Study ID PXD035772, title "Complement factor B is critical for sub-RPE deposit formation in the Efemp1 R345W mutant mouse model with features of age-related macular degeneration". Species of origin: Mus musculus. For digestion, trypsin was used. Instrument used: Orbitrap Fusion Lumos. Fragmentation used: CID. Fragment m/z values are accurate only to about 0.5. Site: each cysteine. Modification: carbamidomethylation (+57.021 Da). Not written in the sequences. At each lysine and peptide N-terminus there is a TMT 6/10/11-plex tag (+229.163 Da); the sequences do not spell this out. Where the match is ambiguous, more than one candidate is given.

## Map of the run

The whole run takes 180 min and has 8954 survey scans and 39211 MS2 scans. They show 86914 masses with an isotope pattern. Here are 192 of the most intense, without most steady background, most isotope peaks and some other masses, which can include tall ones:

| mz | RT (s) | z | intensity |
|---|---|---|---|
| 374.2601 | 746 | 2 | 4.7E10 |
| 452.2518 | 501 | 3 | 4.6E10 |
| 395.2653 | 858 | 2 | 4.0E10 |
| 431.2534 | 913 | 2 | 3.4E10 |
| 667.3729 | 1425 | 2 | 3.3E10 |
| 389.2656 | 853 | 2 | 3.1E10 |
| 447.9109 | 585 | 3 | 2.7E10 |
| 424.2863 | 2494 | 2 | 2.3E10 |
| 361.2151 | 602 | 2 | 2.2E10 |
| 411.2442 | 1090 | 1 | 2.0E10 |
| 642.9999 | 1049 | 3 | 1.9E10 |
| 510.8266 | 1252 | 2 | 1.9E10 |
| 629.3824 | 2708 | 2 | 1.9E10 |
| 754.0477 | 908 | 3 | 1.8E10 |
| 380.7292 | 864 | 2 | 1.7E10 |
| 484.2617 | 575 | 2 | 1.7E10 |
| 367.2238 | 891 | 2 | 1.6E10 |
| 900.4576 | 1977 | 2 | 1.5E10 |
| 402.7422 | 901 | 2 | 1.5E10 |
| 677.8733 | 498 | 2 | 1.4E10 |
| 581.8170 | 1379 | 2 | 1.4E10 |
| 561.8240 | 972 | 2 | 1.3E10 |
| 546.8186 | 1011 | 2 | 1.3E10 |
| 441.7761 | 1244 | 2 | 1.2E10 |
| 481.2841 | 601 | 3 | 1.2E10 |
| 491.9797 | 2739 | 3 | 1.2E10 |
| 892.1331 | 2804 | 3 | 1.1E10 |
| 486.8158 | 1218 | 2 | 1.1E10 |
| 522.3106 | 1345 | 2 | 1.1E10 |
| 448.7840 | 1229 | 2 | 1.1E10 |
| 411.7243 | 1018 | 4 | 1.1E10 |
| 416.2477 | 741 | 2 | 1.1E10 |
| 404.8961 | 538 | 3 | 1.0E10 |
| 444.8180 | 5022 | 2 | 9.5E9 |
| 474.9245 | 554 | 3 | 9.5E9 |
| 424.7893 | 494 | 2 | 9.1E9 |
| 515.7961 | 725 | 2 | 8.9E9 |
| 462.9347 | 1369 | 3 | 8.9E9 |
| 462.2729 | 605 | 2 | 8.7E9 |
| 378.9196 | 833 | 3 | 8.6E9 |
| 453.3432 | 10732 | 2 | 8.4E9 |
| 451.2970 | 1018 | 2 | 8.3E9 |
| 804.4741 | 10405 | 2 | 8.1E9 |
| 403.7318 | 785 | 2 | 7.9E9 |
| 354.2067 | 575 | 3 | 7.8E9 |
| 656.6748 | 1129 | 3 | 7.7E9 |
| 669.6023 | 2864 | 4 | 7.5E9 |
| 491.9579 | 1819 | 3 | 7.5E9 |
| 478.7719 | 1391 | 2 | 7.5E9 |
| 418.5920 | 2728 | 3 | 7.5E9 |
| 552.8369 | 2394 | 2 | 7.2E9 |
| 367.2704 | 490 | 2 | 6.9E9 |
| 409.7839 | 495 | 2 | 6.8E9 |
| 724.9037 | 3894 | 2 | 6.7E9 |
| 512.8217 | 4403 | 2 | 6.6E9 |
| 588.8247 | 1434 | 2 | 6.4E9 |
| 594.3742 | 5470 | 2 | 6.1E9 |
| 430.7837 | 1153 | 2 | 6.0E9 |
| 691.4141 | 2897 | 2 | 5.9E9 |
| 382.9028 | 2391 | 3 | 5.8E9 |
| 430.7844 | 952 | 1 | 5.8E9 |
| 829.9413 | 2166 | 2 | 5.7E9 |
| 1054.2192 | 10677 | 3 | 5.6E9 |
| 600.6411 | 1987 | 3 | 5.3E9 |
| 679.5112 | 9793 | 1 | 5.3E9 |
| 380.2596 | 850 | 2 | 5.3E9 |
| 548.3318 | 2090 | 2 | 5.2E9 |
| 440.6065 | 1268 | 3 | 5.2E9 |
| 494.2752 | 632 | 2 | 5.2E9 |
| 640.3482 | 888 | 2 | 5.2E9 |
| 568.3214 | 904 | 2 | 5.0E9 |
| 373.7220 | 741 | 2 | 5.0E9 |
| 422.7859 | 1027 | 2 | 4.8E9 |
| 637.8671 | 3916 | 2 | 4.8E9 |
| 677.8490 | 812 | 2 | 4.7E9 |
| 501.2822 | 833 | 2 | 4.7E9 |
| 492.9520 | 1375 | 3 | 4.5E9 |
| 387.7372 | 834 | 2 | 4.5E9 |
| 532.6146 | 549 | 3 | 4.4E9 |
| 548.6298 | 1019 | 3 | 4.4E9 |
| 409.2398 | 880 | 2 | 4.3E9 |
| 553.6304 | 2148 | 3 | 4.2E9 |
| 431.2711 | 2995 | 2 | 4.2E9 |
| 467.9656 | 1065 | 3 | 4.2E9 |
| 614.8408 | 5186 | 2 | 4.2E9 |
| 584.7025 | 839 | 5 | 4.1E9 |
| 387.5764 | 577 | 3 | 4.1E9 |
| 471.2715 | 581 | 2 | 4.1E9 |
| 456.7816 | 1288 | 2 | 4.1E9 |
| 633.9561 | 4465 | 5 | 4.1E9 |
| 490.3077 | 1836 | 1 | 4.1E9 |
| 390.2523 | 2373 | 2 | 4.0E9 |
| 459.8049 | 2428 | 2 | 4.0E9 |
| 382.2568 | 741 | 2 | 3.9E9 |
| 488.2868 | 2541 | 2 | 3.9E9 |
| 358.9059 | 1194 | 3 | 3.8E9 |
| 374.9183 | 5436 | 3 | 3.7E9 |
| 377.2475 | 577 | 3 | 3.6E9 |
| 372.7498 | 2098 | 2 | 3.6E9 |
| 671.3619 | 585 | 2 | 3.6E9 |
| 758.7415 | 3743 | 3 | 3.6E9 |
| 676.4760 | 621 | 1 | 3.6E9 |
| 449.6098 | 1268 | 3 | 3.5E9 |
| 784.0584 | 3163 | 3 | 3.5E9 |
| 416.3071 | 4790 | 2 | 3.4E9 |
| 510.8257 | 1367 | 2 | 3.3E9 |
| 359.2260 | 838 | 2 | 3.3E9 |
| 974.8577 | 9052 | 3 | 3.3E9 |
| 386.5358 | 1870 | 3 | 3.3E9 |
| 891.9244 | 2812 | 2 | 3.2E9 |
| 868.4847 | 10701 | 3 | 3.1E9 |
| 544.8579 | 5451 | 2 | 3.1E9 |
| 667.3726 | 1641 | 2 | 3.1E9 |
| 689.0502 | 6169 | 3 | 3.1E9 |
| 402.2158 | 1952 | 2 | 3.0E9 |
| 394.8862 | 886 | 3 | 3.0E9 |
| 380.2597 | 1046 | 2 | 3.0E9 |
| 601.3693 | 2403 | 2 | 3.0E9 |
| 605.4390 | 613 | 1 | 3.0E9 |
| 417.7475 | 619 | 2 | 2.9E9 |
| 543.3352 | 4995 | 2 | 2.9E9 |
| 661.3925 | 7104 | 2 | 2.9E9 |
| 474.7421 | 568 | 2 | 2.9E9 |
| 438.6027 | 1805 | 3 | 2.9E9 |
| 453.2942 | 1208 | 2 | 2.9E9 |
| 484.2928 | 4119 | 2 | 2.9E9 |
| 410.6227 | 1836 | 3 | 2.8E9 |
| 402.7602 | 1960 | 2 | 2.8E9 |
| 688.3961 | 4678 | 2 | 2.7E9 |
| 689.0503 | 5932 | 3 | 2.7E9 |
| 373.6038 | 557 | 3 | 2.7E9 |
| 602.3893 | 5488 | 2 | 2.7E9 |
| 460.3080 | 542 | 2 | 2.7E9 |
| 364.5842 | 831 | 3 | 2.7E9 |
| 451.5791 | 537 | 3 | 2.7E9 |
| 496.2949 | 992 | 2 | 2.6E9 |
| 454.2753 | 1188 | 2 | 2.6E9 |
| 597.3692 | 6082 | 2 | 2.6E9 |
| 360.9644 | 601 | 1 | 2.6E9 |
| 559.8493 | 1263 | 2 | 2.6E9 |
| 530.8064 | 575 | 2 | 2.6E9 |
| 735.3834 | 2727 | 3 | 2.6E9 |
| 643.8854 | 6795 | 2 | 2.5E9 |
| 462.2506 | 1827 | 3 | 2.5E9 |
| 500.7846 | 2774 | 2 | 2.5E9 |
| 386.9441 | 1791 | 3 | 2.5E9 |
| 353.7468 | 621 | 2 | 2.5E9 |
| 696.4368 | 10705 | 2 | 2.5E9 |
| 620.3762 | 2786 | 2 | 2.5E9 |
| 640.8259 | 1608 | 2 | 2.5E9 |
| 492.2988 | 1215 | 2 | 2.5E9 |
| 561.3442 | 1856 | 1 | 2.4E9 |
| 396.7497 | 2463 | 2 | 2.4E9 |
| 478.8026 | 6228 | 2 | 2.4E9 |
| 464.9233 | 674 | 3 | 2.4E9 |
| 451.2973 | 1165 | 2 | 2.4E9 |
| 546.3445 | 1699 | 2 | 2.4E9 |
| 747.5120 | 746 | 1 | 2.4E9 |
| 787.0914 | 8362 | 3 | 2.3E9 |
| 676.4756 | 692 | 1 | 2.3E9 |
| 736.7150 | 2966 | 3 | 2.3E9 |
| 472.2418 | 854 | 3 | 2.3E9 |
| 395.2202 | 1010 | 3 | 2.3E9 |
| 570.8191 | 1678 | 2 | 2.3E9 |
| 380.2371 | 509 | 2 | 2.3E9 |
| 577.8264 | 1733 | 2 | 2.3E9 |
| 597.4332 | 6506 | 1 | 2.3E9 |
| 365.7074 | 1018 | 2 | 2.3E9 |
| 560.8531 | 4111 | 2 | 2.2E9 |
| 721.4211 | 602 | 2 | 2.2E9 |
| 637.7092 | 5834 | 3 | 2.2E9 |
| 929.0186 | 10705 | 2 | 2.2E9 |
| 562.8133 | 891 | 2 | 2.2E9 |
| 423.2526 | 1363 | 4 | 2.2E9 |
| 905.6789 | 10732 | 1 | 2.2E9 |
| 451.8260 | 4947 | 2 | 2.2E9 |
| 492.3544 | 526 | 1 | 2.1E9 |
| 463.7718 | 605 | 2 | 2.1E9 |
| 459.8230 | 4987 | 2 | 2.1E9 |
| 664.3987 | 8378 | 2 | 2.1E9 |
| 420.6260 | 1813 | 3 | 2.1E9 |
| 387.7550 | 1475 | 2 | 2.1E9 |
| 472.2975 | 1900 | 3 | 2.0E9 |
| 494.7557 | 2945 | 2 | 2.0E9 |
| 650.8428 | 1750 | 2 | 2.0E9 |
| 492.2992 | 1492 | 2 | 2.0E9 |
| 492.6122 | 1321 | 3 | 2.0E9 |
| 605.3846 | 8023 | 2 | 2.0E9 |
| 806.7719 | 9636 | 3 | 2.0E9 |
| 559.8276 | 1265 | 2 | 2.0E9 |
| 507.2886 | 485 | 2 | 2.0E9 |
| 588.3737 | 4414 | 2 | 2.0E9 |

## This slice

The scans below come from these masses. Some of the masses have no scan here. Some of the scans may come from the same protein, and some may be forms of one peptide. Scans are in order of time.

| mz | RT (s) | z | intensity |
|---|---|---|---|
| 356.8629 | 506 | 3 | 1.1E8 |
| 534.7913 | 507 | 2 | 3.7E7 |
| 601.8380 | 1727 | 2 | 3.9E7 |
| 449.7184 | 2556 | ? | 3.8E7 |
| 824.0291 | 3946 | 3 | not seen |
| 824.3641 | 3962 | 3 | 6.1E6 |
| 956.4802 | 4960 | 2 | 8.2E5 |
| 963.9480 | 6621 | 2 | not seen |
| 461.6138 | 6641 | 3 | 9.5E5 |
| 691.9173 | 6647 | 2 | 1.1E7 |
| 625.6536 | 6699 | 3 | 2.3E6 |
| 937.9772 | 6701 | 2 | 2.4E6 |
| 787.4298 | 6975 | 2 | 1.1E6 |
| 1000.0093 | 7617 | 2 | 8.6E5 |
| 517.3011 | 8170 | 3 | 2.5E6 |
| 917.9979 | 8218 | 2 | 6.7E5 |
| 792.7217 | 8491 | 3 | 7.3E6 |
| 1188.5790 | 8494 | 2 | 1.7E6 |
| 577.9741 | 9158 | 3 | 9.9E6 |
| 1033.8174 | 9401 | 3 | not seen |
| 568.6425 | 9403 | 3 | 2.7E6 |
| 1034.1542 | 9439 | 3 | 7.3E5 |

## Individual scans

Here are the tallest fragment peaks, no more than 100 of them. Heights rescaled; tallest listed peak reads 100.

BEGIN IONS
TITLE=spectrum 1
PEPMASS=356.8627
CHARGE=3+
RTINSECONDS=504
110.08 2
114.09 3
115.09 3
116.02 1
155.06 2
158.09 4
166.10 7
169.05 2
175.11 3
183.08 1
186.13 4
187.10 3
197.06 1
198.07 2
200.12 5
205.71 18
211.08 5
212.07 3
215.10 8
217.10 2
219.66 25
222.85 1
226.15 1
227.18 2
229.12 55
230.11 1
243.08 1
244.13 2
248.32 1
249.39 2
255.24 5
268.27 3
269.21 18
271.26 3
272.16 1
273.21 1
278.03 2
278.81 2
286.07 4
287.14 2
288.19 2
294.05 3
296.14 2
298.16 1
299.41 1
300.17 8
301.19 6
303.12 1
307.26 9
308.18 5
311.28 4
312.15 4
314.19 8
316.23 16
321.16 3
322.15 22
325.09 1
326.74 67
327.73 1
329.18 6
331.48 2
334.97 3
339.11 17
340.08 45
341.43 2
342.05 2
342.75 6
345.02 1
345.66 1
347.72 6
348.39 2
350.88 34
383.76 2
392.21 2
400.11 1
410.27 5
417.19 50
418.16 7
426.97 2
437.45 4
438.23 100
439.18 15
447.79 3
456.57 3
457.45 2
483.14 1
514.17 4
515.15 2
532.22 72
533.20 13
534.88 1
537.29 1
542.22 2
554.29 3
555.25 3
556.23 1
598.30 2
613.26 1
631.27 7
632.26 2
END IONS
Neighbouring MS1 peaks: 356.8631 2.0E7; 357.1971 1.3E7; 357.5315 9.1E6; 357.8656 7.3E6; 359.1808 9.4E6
Rank 1: AHVDGGQR
Assignment confidence: 98%
Protein: Papilin (Papln, Q9EPX2)
What each peak is: y(1) 175.11, y(4) 417.19, y(5) 532.22, y(6) 631.27, y(6)++ 316.23, b(2) 438.23, b(2)++ 219.66, b(3)++ 269.21, b(4)++ 326.74, y(6)-H2O++ 307.26, a(2) 410.27, parent-H2O+++ 350.88, y(4) isotope 418.16, b(2) isotope 439.18, y(5) isotope 533.20, y(6) isotope 632.26

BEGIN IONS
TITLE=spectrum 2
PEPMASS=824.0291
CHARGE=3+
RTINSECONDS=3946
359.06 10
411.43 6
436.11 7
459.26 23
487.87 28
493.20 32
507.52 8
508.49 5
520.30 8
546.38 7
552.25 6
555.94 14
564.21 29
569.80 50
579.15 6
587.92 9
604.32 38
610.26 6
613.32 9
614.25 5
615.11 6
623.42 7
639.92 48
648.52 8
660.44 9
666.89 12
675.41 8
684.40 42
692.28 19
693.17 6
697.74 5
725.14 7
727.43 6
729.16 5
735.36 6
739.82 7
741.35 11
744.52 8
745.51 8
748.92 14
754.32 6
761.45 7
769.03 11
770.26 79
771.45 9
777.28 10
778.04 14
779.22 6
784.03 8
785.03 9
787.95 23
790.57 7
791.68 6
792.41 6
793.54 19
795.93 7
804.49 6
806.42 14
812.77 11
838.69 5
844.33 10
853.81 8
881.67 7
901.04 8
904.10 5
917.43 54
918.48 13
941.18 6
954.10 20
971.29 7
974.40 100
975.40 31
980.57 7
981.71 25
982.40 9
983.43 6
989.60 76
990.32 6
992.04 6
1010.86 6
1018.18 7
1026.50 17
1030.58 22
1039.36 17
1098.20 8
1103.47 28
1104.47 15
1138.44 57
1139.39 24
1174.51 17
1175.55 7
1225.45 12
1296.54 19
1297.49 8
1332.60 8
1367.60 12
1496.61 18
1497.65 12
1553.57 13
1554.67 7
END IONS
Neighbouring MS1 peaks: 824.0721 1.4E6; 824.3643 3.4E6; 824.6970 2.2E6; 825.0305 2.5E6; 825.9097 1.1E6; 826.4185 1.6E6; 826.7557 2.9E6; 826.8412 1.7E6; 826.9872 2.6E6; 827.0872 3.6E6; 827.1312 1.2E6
Rank 1: YGCCPDGVSAAEGPQQAGCTR
Assignment confidence: 99%
Protein: Papilin (Papln, Q9EPX2)
What each peak is: y(3) 436.11, y(4) 493.20, y(5) 564.21, y(6) 692.28, y(8) 917.43, y(8)++ 459.26, y(9) 974.40, y(9)++ 487.87, y(10) 1103.47, y(10)++ 552.25, y(11) 1174.51, y(11)++ 587.92, y(12)++ 623.42, y(13) 1332.60, y(13)++ 666.89, y(19)++ 1010.86, b(3) 610.26, b(4) 770.26, b(6) 982.40, b(7)++ 520.30, b(8) 1138.44, b(8)++ 569.80, b(9) 1225.45, b(10) 1296.54, b(11) 1367.60, b(11)++ 684.40, b(12) 1496.61, b(12)++ 748.92, b(13) 1553.57, b(13)++ 777.28, b(16)++ 954.10, b(17)++ 989.60, y(20)-H2O++ 1030.58, b(10)-H2O++ 639.92, b(12)-H2O++ 739.82, b(17)-H2O++ 980.57, b(7) or y(20)++ 1039.36, y(6) isotope 693.17, b(4) isotope 771.45, y(8) isotope 918.48, y(9) isotope 975.40, b(6) isotope 983.43, y(10) isotope 1104.47, b(8) isotope 1139.39, y(11) isotope 1175.55, b(10) isotope 1297.49, b(12) isotope 1497.65, b(13) isotope 1554.67

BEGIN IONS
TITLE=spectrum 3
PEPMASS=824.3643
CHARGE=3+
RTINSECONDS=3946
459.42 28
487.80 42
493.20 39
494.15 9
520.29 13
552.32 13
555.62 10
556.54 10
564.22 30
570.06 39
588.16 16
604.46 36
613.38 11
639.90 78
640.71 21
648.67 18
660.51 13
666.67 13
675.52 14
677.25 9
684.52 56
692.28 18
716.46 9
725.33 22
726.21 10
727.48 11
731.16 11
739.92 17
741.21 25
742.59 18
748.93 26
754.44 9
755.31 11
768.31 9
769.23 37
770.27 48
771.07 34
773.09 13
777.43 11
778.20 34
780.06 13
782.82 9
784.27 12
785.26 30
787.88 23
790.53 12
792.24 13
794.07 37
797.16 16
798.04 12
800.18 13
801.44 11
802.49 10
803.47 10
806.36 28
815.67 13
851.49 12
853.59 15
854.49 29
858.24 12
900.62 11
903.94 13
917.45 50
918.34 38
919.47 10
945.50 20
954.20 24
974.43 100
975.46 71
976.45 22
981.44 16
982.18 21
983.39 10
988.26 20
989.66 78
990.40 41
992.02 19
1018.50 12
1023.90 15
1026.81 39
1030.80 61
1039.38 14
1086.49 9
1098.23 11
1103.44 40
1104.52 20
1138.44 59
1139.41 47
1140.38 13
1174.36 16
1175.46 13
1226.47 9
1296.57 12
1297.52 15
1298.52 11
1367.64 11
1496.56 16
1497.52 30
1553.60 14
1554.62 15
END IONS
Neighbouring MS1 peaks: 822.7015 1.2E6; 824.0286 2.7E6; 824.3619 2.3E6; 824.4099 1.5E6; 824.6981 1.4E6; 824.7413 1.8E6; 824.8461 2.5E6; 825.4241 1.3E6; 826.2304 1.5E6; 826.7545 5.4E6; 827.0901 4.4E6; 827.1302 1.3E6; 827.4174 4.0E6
Rank 1: YGCCPDGVSAAEGPQQAGCTR selected as M+1
Assignment confidence: 99%
Protein: Papilin (Papln, Q9EPX2)
What each peak is: y(4) 493.20, y(5) 564.22, y(6) 692.28, y(8) 917.45, y(9) 974.43, y(9)++ 487.80, y(10) 1103.44, y(10)++ 552.32, y(14)++ 716.46, b(4) 770.27, b(8) 1138.44, b(10) 1296.57, b(10)++ 648.67, b(11) 1367.64, b(11)++ 684.52, b(12) 1496.56, b(12)++ 748.93, b(13) 1553.60, b(13)++ 777.43, b(17)++ 989.66, b(19)++ 1098.23, b(10)-H2O++ 639.90, b(12)-H2O++ 739.92, b(7) or y(20)++ 1039.38, y(4) isotope 494.15, y(9) isotope 975.46, y(10) isotope 1104.52, b(8) isotope 1139.41, b(13) isotope 1554.62

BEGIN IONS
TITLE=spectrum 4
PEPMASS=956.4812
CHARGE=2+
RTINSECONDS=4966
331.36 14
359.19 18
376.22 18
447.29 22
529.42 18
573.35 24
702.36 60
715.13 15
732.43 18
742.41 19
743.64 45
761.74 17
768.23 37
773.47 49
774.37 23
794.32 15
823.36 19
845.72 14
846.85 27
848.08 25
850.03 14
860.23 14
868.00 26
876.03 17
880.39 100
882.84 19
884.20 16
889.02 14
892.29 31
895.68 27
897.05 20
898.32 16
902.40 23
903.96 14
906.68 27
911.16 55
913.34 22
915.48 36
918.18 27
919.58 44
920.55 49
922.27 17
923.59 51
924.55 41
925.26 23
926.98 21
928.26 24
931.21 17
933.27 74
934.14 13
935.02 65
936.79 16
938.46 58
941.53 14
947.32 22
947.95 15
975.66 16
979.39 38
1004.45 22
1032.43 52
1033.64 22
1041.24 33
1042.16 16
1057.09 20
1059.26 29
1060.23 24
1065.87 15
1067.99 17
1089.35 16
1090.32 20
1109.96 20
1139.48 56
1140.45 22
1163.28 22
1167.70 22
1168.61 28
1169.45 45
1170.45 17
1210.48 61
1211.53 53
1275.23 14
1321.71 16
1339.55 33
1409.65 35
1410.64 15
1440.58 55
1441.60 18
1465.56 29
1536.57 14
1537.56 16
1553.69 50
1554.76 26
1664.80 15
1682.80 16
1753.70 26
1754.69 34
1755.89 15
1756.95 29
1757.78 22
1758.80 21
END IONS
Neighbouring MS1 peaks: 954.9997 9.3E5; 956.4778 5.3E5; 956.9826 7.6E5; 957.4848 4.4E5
Rank 1: EITEACVGSCEAK
Assignment confidence: 99%
Protein: Transcription initiation factor TFIID subunit 6 (Taf6, Q62311)
What each peak is: y(1) 376.22, y(2) 447.29, y(5) 823.36, y(6) 880.39, y(7) 979.39, y(8) 1139.48, y(9) 1210.48, y(10) 1339.55, y(11) 1440.58, y(12) 1553.69, b(1) 359.19, b(3) 573.35, b(4) 702.36, b(5) 773.47, b(6) 933.27, b(7) 1032.43, b(8) 1089.35, b(11) 1465.56, b(12) 1536.57, a(7) 1004.45, parent-H2O++ 947.32, b(5) isotope 774.37, b(6) isotope 934.14, y(8) isotope 1140.45, y(9) isotope 1211.53, y(11) isotope 1441.60, b(12) isotope 1537.56, y(12) isotope 1554.76

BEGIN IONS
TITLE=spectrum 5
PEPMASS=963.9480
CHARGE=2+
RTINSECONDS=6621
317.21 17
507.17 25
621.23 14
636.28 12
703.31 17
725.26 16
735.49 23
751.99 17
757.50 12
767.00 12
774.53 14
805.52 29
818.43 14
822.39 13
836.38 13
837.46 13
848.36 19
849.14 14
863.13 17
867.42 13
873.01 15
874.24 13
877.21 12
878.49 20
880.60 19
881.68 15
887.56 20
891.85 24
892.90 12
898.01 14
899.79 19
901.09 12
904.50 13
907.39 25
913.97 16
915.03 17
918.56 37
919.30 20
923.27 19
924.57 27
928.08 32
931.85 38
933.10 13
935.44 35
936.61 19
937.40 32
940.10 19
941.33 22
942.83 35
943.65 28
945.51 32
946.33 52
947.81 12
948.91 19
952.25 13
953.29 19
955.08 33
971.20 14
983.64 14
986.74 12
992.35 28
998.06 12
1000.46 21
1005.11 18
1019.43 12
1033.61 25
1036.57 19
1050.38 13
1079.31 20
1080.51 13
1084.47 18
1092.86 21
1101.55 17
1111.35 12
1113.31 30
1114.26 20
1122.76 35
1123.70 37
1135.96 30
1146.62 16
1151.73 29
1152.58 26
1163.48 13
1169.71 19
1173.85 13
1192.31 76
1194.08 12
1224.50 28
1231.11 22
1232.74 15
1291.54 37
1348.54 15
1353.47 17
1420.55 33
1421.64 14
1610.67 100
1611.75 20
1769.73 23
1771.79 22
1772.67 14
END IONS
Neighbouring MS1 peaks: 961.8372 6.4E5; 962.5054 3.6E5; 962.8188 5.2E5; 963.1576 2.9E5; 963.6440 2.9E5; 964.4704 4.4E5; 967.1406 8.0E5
Rank 1: SPCECESLVEFQGR
Assignment confidence: 99%
Protein: Matrilin-4 (Matn4, O89029)
What each peak is: y(4) 507.17, y(5) 636.28, y(7) 848.36, y(8) 935.44, y(10) 1224.50, y(11) 1353.47, y(12)++ 757.50, y(13) 1610.67, b(1) 317.21, b(4) 703.31, b(6) 992.35, b(7) 1079.31, b(9) 1291.54, b(10) 1420.55, parent-H2O++ 955.08, y(8) isotope 936.61, b(7) isotope 1080.51, b(10) isotope 1421.64, y(13) isotope 1611.75

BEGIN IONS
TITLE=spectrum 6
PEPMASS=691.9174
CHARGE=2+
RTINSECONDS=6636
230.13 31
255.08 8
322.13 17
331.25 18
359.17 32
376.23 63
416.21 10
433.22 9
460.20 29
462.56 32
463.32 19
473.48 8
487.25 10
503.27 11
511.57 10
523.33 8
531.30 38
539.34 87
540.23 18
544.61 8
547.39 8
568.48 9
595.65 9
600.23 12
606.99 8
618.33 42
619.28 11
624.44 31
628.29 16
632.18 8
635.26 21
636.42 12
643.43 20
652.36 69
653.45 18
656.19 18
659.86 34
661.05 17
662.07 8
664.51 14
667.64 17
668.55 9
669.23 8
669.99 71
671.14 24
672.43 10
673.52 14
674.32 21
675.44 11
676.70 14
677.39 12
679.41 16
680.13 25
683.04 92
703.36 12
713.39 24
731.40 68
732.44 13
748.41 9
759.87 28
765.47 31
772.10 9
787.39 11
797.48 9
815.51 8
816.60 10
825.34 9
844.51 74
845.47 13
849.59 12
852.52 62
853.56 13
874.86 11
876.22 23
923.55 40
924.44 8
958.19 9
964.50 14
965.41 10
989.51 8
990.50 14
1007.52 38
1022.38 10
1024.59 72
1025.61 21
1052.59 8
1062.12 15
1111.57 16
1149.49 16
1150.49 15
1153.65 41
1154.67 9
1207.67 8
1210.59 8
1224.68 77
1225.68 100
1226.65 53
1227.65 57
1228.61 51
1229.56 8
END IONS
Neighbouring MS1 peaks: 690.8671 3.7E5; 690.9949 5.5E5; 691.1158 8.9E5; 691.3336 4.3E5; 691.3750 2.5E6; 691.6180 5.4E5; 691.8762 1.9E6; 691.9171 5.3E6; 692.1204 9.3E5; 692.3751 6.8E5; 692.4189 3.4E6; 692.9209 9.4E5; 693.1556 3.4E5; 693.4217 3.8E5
Rank 1: ETASLIYK
Assignment confidence: 99%
Protein: Gamma-glutamyl hydrolase (Ggh, Q9Z0L8)
What each peak is: y(1) 376.23, y(2) 539.34, y(3) 652.36, y(4) 765.47, y(5) 852.52, y(6) 923.55, y(6)++ 462.56, y(7) 1024.59, b(1) 359.17, b(2) 460.20, b(3) 531.30, b(4) 618.33, b(5) 731.40, b(6) 844.51, b(7) 1007.52, y(4)-NH3 748.41, b(4)-H2O 600.23, b(5)-H2O 713.39, b(7)-H2O 989.51, a(1) 331.25, a(3) 503.27, parent-H2O++ 683.04, y(2) isotope 540.23, b(4) isotope 619.28, y(3) isotope 653.45, b(5) isotope 732.44, b(6) isotope 845.47, y(5) isotope 853.56, y(6) isotope 924.44, y(7) isotope 1025.61

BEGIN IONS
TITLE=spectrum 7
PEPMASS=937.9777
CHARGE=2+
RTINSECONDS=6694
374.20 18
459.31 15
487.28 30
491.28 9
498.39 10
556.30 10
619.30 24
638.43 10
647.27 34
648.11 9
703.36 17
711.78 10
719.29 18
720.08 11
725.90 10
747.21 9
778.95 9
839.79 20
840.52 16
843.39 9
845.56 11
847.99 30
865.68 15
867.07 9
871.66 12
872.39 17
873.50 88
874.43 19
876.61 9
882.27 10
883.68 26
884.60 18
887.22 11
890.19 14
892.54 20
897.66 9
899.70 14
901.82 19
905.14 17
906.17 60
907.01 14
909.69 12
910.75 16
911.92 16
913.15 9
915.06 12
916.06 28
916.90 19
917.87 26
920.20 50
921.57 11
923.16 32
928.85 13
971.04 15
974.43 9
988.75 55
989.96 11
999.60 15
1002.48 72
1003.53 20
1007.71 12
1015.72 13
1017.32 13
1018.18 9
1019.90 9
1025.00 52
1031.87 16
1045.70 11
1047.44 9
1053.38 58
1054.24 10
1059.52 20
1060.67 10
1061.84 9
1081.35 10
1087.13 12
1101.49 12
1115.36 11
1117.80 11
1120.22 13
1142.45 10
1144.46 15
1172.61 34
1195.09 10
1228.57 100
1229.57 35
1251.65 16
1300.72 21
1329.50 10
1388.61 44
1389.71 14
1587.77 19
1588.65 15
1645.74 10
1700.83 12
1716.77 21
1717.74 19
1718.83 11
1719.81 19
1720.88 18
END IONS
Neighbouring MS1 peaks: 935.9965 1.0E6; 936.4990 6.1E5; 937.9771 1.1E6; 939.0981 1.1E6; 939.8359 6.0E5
Rank 1: GSICPEEGIGAGTELR
Assignment confidence: 99%
Protein: Matrilin-4 (Matn4, O89029)
What each peak is: y(7) 703.36, y(9) 873.50, y(12) 1228.57, y(13) 1388.61, b(2) 374.20, b(3) 487.28, b(4) 647.27, b(8) 1059.52, b(9) 1172.61, b(11) 1300.72, b(14) 1587.77, b(15) 1700.83, a(3) 459.31, a(4) 619.30, a(7) 974.43, y(10) or b(7) 1002.48, parent-H2O++ 928.85, b(4) isotope 648.11, y(9) isotope 874.43, b(8) isotope 1060.67, y(13) isotope 1389.71, b(14) isotope 1588.65

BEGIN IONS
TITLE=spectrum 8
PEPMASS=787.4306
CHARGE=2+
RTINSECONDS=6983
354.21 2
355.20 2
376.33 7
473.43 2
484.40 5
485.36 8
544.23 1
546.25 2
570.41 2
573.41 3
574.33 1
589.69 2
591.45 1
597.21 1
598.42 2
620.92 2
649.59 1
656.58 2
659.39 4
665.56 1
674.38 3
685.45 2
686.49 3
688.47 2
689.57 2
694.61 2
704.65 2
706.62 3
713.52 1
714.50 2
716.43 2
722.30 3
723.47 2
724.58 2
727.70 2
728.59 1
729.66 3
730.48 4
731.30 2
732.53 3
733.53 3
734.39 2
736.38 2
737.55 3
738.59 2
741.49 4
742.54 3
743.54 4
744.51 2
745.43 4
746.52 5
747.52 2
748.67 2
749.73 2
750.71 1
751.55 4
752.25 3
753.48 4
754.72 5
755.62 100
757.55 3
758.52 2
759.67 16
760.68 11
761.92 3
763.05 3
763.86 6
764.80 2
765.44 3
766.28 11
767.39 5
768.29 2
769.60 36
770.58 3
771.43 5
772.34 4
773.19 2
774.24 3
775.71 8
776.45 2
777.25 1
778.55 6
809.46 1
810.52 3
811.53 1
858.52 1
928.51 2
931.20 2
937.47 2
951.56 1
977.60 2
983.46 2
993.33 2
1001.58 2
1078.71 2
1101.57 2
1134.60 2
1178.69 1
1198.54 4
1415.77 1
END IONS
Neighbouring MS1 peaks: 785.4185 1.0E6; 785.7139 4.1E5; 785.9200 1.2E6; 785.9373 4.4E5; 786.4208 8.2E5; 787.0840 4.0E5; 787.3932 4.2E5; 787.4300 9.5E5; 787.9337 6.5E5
Rank 1: TIELM[+15.9949]YSDK
Assignment confidence: 90%
Protein: Ubiquitin carboxyl-terminal hydrolase 25 (Usp25, P57080)
What each peak is: y(1) 376.33, y(4) 741.49, b(3) 573.41, b(4) 686.49, b(8) 1198.54, y(6)-H2O 983.46, b(3) isotope 574.33

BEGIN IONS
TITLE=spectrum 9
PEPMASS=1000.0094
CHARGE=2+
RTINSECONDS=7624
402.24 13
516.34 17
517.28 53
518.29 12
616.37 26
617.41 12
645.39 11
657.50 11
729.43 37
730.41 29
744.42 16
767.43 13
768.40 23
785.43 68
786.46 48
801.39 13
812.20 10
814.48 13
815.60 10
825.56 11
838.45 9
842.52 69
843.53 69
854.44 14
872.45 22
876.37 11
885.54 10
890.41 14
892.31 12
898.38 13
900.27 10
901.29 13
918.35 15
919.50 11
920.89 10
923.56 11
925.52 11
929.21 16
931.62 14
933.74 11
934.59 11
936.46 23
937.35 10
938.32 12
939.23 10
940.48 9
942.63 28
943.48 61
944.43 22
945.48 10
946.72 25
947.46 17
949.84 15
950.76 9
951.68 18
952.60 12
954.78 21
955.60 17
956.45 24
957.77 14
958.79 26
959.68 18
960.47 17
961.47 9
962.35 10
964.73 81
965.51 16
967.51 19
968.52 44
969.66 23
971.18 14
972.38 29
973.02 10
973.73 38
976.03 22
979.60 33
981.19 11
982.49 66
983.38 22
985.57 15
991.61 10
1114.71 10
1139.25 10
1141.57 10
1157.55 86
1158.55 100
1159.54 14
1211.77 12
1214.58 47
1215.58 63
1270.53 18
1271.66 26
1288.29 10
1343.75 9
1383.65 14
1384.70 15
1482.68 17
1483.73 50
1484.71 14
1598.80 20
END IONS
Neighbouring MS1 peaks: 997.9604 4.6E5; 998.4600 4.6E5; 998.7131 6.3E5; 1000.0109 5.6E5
Rank 1: GDDVLLPCDQPSNLAR
Assignment confidence: 99%
Protein: Semaphorin-4G (Sema4g, Q9WUH7)
What each peak is: y(6) 657.50, y(7) 785.43, y(10) 1157.55, y(11) 1270.53, y(12) 1383.65, y(13) 1482.68, b(2) 402.24, b(3) 517.28, b(4) 616.37, b(5) 729.43, b(6) 842.52, b(9) 1214.58, y(7)-H2O 767.43, y(7)-NH3 768.40, a(6) 814.48, b(3) isotope 518.29, b(4) isotope 617.41, y(12) isotope 1384.70

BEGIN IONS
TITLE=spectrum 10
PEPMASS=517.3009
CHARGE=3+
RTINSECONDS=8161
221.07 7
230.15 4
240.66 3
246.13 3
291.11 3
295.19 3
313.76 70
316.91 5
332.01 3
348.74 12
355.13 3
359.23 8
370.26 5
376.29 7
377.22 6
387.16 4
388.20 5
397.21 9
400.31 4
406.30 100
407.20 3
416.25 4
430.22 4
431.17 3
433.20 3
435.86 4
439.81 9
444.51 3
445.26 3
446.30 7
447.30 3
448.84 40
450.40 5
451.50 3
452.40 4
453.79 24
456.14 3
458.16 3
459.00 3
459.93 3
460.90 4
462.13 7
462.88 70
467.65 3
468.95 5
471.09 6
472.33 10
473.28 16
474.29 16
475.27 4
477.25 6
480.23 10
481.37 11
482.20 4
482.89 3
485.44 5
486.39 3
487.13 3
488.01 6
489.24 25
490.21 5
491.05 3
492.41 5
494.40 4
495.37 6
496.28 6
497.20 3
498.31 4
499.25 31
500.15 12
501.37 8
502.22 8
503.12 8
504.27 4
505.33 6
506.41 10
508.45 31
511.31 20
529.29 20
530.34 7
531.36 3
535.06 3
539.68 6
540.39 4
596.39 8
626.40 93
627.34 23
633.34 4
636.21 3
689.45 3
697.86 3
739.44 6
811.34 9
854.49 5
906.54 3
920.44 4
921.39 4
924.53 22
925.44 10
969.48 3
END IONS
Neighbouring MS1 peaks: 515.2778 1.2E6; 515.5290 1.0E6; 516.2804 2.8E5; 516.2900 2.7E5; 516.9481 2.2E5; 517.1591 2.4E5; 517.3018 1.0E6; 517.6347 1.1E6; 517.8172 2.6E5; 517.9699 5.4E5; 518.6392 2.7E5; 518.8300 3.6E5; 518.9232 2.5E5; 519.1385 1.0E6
Rank 1: LHTDDLPGILAR
Assignment confidence: 99%
Protein: Protoheme IX farnesyltransferase, mitochondrial (Cox10, Q8CFY5)
What each peak is: y(2) 246.13, y(3) 359.23, y(4) 472.33, y(5) 529.29, y(6) 626.40, y(6)++ 313.76, y(7) 739.44, y(8) 854.49, y(9) 969.48, b(2) 480.23, b(4)++ 348.74, b(5) 811.34, b(5)++ 406.30, b(6) 924.53, b(6)++ 462.88, b(6)-H2O++ 453.79, y(5) isotope 530.34, y(6) isotope 627.34, b(6) isotope 925.44

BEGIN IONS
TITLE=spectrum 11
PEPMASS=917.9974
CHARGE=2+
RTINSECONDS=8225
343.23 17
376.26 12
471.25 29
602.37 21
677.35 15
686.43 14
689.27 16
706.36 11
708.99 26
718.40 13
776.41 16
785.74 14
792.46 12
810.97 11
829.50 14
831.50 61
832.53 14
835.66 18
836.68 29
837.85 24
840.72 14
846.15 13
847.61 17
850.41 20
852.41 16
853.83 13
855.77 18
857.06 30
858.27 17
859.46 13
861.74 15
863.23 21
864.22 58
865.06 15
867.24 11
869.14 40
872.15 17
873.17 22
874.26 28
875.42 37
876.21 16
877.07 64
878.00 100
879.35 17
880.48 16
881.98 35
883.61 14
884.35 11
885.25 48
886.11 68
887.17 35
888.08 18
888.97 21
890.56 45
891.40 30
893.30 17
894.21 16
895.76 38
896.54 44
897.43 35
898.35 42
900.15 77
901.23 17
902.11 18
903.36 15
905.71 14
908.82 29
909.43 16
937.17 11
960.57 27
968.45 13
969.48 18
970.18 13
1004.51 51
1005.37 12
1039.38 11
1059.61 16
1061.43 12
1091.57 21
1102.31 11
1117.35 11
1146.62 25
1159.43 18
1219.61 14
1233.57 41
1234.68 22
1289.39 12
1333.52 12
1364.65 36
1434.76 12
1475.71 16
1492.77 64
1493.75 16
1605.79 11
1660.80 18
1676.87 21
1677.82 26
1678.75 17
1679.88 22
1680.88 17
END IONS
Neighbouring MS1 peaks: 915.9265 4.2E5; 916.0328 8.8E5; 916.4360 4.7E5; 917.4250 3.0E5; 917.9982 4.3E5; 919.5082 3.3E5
Rank 1: IQMSSVESQNTLLR
Assignment confidence: 99%
Protein: TATA element modulatory factor (Tmf1, B9EKI3)
What each peak is: y(7) 831.50, y(8) 960.57, y(9) 1059.61, y(10) 1146.62, y(11) 1233.57, y(12) 1364.65, y(13) 1492.77, b(1) 343.23, b(2) 471.25, b(3) 602.37, b(4) 689.27, b(5) 776.41, b(6) 875.42, b(7) 1004.51, b(8) 1091.57, b(9) 1219.61, b(11) 1434.76, b(13) 1660.80, y(13)-NH3 1475.71, parent-H2O++ 908.82, y(7) isotope 832.53, b(7) isotope 1005.37, y(11) isotope 1234.68, y(13) isotope 1493.75

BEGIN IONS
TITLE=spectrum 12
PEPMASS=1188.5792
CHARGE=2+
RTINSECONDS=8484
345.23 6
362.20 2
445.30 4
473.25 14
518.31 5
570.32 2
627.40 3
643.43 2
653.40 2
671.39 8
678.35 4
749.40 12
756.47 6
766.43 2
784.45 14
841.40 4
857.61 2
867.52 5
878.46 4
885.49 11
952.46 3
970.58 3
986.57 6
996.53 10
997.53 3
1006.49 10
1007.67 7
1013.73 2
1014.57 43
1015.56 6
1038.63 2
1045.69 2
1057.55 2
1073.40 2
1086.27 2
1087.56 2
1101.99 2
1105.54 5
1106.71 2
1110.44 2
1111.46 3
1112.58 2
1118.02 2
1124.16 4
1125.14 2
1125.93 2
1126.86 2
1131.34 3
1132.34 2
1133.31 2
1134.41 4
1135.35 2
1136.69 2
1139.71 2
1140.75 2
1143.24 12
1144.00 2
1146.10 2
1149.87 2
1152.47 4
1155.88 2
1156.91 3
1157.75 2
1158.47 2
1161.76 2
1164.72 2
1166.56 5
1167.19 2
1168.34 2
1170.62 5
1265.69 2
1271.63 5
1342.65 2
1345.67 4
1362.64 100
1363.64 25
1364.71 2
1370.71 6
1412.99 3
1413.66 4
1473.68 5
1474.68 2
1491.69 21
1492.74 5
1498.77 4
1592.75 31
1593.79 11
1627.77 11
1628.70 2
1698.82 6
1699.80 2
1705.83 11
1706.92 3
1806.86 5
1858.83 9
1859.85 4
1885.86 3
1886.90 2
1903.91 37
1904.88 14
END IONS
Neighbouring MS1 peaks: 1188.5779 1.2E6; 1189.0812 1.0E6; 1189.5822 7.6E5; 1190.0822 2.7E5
Rank 1: DQPTLTEPCVQEACPVFR
Assignment confidence: 99%
Protein: Papilin (Papln, Q9EPX2)
What each peak is: y(4) 518.31, y(5) 678.35, y(6) 749.40, y(7) 878.46, y(8) 1006.49, y(9) 1105.54, y(10) 1265.69, y(11) 1362.64, y(12) 1491.69, y(13) 1592.75, y(14) 1705.83, y(15) 1806.86, y(16) 1903.91, y(16)++ 952.46, b(1) 345.23, b(2) 473.25, b(3) 570.32, b(4) 671.39, b(5) 784.45, b(6) 885.49, b(7) 1014.57, b(8) 1111.46, b(9) 1271.63, b(10) 1370.71, b(11) 1498.77, b(12) 1627.77, b(13) 1698.82, b(14) 1858.83, y(9)-H2O 1087.56, y(11)-NH3 1345.67, y(12)-H2O 1473.68, y(16)-H2O 1885.86, b(4)-H2O 653.40, b(5)-H2O 766.43, b(6)-H2O 867.52, b(7)-H2O 996.53, a(2) 445.30, a(4) 643.43, a(5) 756.47, a(7) 986.57, y(8) isotope 1007.67, b(7) isotope 1015.56, y(9) isotope 1106.71, b(8) isotope 1112.58, y(11) isotope 1363.64, y(12) isotope 1492.74, y(13) isotope 1593.79, b(12) isotope 1628.70, b(13) isotope 1699.80, y(14) isotope 1706.92, b(14) isotope 1859.85, y(16) isotope 1904.88

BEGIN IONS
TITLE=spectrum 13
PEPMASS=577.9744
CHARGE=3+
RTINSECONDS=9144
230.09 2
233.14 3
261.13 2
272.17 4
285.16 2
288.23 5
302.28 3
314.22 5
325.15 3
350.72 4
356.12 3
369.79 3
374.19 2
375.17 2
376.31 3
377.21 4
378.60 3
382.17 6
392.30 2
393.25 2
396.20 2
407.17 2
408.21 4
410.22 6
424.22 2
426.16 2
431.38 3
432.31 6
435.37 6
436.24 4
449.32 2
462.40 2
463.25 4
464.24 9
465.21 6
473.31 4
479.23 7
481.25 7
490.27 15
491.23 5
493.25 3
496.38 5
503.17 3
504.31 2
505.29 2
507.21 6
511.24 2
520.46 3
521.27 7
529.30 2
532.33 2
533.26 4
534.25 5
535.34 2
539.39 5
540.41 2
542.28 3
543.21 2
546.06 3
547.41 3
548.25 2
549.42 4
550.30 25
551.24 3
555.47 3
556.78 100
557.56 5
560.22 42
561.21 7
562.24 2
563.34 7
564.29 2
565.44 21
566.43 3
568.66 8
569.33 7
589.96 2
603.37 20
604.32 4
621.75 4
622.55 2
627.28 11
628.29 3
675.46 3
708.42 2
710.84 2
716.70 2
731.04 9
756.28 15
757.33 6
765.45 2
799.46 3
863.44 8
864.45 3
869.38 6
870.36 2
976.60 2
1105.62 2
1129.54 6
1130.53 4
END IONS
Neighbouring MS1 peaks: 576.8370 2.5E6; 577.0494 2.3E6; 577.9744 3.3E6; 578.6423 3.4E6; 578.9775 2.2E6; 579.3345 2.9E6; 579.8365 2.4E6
Rank 1: M[+15.9949]LIPYIEHW[+31.9898]PR
Assignment confidence: 90%
Protein: Ubiquinone biosynthesis protein COQ9, mitochondrial (Coq9, Q8K1Z0)
What each peak is: y(2) 272.17, y(4) 627.28, y(5) 756.28, y(6) 869.38, y(8) 1129.54, y(8)++ 565.44, b(1) 377.21, b(3) 603.37, b(5) 863.44, b(6) 976.60, b(7) 1105.62, b(9)++ 731.04, y(3) or b(2) 490.27, b(3) isotope 604.32, y(4) isotope 628.29, y(5) isotope 757.33, b(5) isotope 864.45, y(6) isotope 870.36, y(8) isotope 1130.53

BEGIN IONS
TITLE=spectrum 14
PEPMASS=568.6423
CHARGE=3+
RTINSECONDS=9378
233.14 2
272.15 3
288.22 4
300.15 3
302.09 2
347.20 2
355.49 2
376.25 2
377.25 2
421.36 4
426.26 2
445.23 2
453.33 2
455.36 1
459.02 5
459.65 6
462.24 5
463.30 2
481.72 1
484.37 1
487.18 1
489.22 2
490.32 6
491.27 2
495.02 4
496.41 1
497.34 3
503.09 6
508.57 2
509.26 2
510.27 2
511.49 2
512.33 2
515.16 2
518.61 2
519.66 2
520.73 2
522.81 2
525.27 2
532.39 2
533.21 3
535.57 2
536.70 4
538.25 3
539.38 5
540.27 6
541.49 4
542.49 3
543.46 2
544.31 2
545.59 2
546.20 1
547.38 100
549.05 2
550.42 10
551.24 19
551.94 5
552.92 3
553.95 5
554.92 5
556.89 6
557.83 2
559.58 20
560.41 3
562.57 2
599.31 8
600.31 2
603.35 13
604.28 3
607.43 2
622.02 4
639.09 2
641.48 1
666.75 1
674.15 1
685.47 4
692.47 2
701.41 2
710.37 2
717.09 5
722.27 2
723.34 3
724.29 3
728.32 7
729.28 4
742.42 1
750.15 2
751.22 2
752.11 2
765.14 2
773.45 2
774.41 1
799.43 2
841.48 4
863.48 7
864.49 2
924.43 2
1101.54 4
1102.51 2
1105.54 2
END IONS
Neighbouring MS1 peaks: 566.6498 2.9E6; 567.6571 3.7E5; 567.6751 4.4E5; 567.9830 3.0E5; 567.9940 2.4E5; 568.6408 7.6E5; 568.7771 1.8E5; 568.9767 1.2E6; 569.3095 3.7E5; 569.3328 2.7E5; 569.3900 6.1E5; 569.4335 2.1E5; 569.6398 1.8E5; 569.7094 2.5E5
Against scan 13, this peptide measures about 28.00 Da lighter. The peaks in common include scan 13's b(3), b(5), b(7) and y(2). Shifted by that mass, divided by the ion's charge: scan 13's y(4) to 599.31, y(5) to 728.32, y(6) to 841.48, y(8) to 1101.54, y(8)++ to 551.24.
Rank 1: M[+15.9949]LIPYIEHW[+3.9949]PR
Assignment confidence: 90%
Protein: Ubiquinone biosynthesis protein COQ9, mitochondrial (Coq9, Q8K1Z0)
What each peak is: y(2) 272.15, y(4) 599.31, y(5) 728.32, y(6) 841.48, y(6)++ 421.36, y(8) 1101.54, y(8)++ 551.24, b(2) 490.32, b(3) 603.35, b(5) 863.48, b(7) 1105.54, y(3)-NH3 445.23, b(2) isotope 491.27, y(4) isotope 600.31, b(3) isotope 604.28, y(5) isotope 729.28, b(5) isotope 864.49, y(8) isotope 1102.51

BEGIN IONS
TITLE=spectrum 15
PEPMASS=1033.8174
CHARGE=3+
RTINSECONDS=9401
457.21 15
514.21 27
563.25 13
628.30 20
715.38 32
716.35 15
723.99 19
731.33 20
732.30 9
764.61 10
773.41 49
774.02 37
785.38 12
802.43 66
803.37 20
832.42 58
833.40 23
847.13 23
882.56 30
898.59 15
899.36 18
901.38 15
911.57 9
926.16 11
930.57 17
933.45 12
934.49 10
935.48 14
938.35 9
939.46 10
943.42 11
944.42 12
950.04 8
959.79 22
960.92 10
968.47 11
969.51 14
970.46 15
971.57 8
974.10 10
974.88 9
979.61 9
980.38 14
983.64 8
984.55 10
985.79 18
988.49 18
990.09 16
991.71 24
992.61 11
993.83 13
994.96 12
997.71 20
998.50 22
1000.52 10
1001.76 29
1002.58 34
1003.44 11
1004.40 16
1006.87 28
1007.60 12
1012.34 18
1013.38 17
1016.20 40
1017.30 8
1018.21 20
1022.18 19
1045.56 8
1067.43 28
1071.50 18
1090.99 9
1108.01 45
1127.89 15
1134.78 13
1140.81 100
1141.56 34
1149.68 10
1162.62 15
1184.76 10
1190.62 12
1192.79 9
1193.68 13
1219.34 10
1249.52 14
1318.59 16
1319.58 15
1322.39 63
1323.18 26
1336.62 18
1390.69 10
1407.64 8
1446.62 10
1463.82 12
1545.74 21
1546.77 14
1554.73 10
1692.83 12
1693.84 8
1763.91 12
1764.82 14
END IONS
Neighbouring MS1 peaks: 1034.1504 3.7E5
Rank 1: ADM[+15.9949]PATPNFQQVFASSCTVSSNGPGQR
Assignment confidence: 99%
Protein: Tensin-3 (Tns3, Q5SSZ5)
What each peak is: y(4) 457.21, y(5) 514.21, y(6) 628.30, y(7) 715.38, y(8) 802.43, y(9) 901.38, y(10) 1002.58, y(12) 1249.52, y(13) 1336.62, y(14) 1407.64, y(15) 1554.73, y(21)++ 1134.78, b(3) 563.25, b(5) 731.33, b(6) 832.42, b(9) 1190.62, b(10) 1318.59, b(11) 1446.62, b(12) 1545.74, b(12)++ 773.41, b(13) 1692.83, b(13)++ 847.13, b(14) 1763.91, b(14)++ 882.56, b(15)++ 926.16, b(16)++ 969.51, b(19)++ 1149.68, b(23)++ 1322.39, y(8)-NH3 785.38, b(19)-H2O++ 1140.81, y(11) or a(9) 1162.62, y(7) isotope 716.35, b(5) isotope 732.30, y(8) isotope 803.37, b(6) isotope 833.40, y(10) isotope 1003.44, b(10) isotope 1319.58, b(12) isotope 1546.77, b(13) isotope 1693.84, b(14) isotope 1764.82

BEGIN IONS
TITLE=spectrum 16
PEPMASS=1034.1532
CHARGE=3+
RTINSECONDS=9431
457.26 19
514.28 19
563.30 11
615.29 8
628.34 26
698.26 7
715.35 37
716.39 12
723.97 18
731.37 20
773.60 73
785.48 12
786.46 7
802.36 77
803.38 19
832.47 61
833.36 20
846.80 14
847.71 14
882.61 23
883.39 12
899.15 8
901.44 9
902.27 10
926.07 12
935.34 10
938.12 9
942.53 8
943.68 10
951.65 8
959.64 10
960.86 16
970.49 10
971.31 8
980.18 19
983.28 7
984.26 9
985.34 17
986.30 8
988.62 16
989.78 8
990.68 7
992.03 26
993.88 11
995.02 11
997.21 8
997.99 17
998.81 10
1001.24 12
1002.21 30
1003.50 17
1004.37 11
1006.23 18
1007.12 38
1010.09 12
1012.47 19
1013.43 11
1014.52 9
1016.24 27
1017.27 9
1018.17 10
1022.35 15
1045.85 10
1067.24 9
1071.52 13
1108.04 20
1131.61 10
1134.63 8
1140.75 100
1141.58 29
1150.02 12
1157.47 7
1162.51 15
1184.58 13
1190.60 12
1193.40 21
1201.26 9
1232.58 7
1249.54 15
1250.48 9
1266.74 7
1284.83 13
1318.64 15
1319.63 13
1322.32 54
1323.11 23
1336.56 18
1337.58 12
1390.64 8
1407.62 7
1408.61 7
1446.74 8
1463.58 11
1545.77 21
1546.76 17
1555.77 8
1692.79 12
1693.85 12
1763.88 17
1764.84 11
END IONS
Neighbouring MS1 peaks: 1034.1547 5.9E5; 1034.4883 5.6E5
Rank 1: ADM[+15.9949]PATPNFQQVFASSCTVSSNGPGQR selected as M+1
Assignment confidence: 90%
Other candidates: ADMP[+15.9949]ATPNFQQVFASSCTVSSNGPGQR selected as M+1 - 10%
Protein: Tensin-3 (Tns3, Q5SSZ5)
What each peak is, assuming the first: y(4) 457.26, y(5) 514.28, y(6) 628.34, y(7) 715.35, y(8) 802.36, y(9) 901.44, y(11) 1162.51, y(12) 1249.54, y(13) 1336.56, y(14) 1407.62, y(21)++ 1134.63, b(3) 563.30, b(5) 731.37, b(6) 832.47, b(9) 1190.60, b(10) 1318.64, b(11) 1446.74, b(12) 1545.77, b(12)++ 773.60, b(13) 1692.79, b(14) 1763.88, b(15)++ 926.07, b(19)++ 1150.02, b(23)++ 1322.32, y(7)-NH3 698.26, y(12)-NH3 1232.58, b(19)-H2O++ 1140.75, b(14)++ or y(17)-H2O++ 882.61, y(7) isotope 716.39, y(8) isotope 803.38, b(6) isotope 833.36, y(12) isotope 1250.48, b(10) isotope 1319.63, y(13) isotope 1337.58, y(14) isotope 1408.61, b(12) isotope 1546.76, b(13) isotope 1693.85, b(14) isotope 1764.84

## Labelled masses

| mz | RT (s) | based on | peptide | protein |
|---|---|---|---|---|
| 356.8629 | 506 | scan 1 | AHVDGGQR | Papln |
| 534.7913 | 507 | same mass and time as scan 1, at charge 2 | AHVDGGQR | Papln |
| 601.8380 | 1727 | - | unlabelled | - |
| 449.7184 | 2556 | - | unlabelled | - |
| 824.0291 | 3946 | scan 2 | YGCCPDGVSAAEGPQQAGCTR | Papln |
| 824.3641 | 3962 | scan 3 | YGCCPDGVSAAEGPQQAGCTR selected as M+1 | Papln |
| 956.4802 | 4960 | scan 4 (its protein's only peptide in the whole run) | EITEACVGSCEAK | Taf6 (rests on one peptide) |
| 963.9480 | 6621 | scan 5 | SPCECESLVEFQGR | Matn4 |
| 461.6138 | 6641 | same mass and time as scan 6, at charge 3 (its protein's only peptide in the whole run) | ETASLIYK | Ggh (rests on one peptide) |
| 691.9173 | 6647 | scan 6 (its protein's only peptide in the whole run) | ETASLIYK | Ggh (rests on one peptide) |
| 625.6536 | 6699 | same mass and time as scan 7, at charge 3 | GSICPEEGIGAGTELR | Matn4 |
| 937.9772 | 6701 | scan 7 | GSICPEEGIGAGTELR | Matn4 |
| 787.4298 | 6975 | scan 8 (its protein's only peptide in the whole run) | TIELM[+15.9949]YSDK | Usp25 (rests on one peptide) |
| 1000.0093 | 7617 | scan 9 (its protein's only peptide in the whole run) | GDDVLLPCDQPSNLAR | Sema4g (rests on one peptide) |
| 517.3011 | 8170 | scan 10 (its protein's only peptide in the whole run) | LHTDDLPGILAR | Cox10 (rests on one peptide) |
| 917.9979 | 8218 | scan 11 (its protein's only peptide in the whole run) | IQMSSVESQNTLLR | Tmf1 (rests on one peptide) |
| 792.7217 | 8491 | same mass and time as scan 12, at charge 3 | DQPTLTEPCVQEACPVFR | Papln |
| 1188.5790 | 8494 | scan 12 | DQPTLTEPCVQEACPVFR | Papln |
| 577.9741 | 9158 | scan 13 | M[+15.9949]LIPYIEHW[+31.9898]PR | Coq9 |
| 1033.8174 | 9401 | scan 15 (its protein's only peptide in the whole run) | ADM[+15.9949]PATPNFQQVFASSCTVSSNGPGQR | Tns3 (rests on one peptide) |
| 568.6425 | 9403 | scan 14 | M[+15.9949]LIPYIEHW[+3.9949]PR | Coq9 |
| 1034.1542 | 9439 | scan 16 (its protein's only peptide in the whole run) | ADM[+15.9949]PATPNFQQVFASSCTVSSNGPGQR selected as M+1 (site uncertain) | Tns3 (rests on one peptide) |

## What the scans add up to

- Scans 1, 2, 3 and 12: 3 peptides of Papilin (Papln, Q9EPX2). These scans cover residues 468-485, 659-679 and 818-825 of its 1280 residues.
- Scans 5 and 7: 2 peptides of Matrilin-4 (Matn4, O89029). These scans cover residues 565-594 of its 624 residues.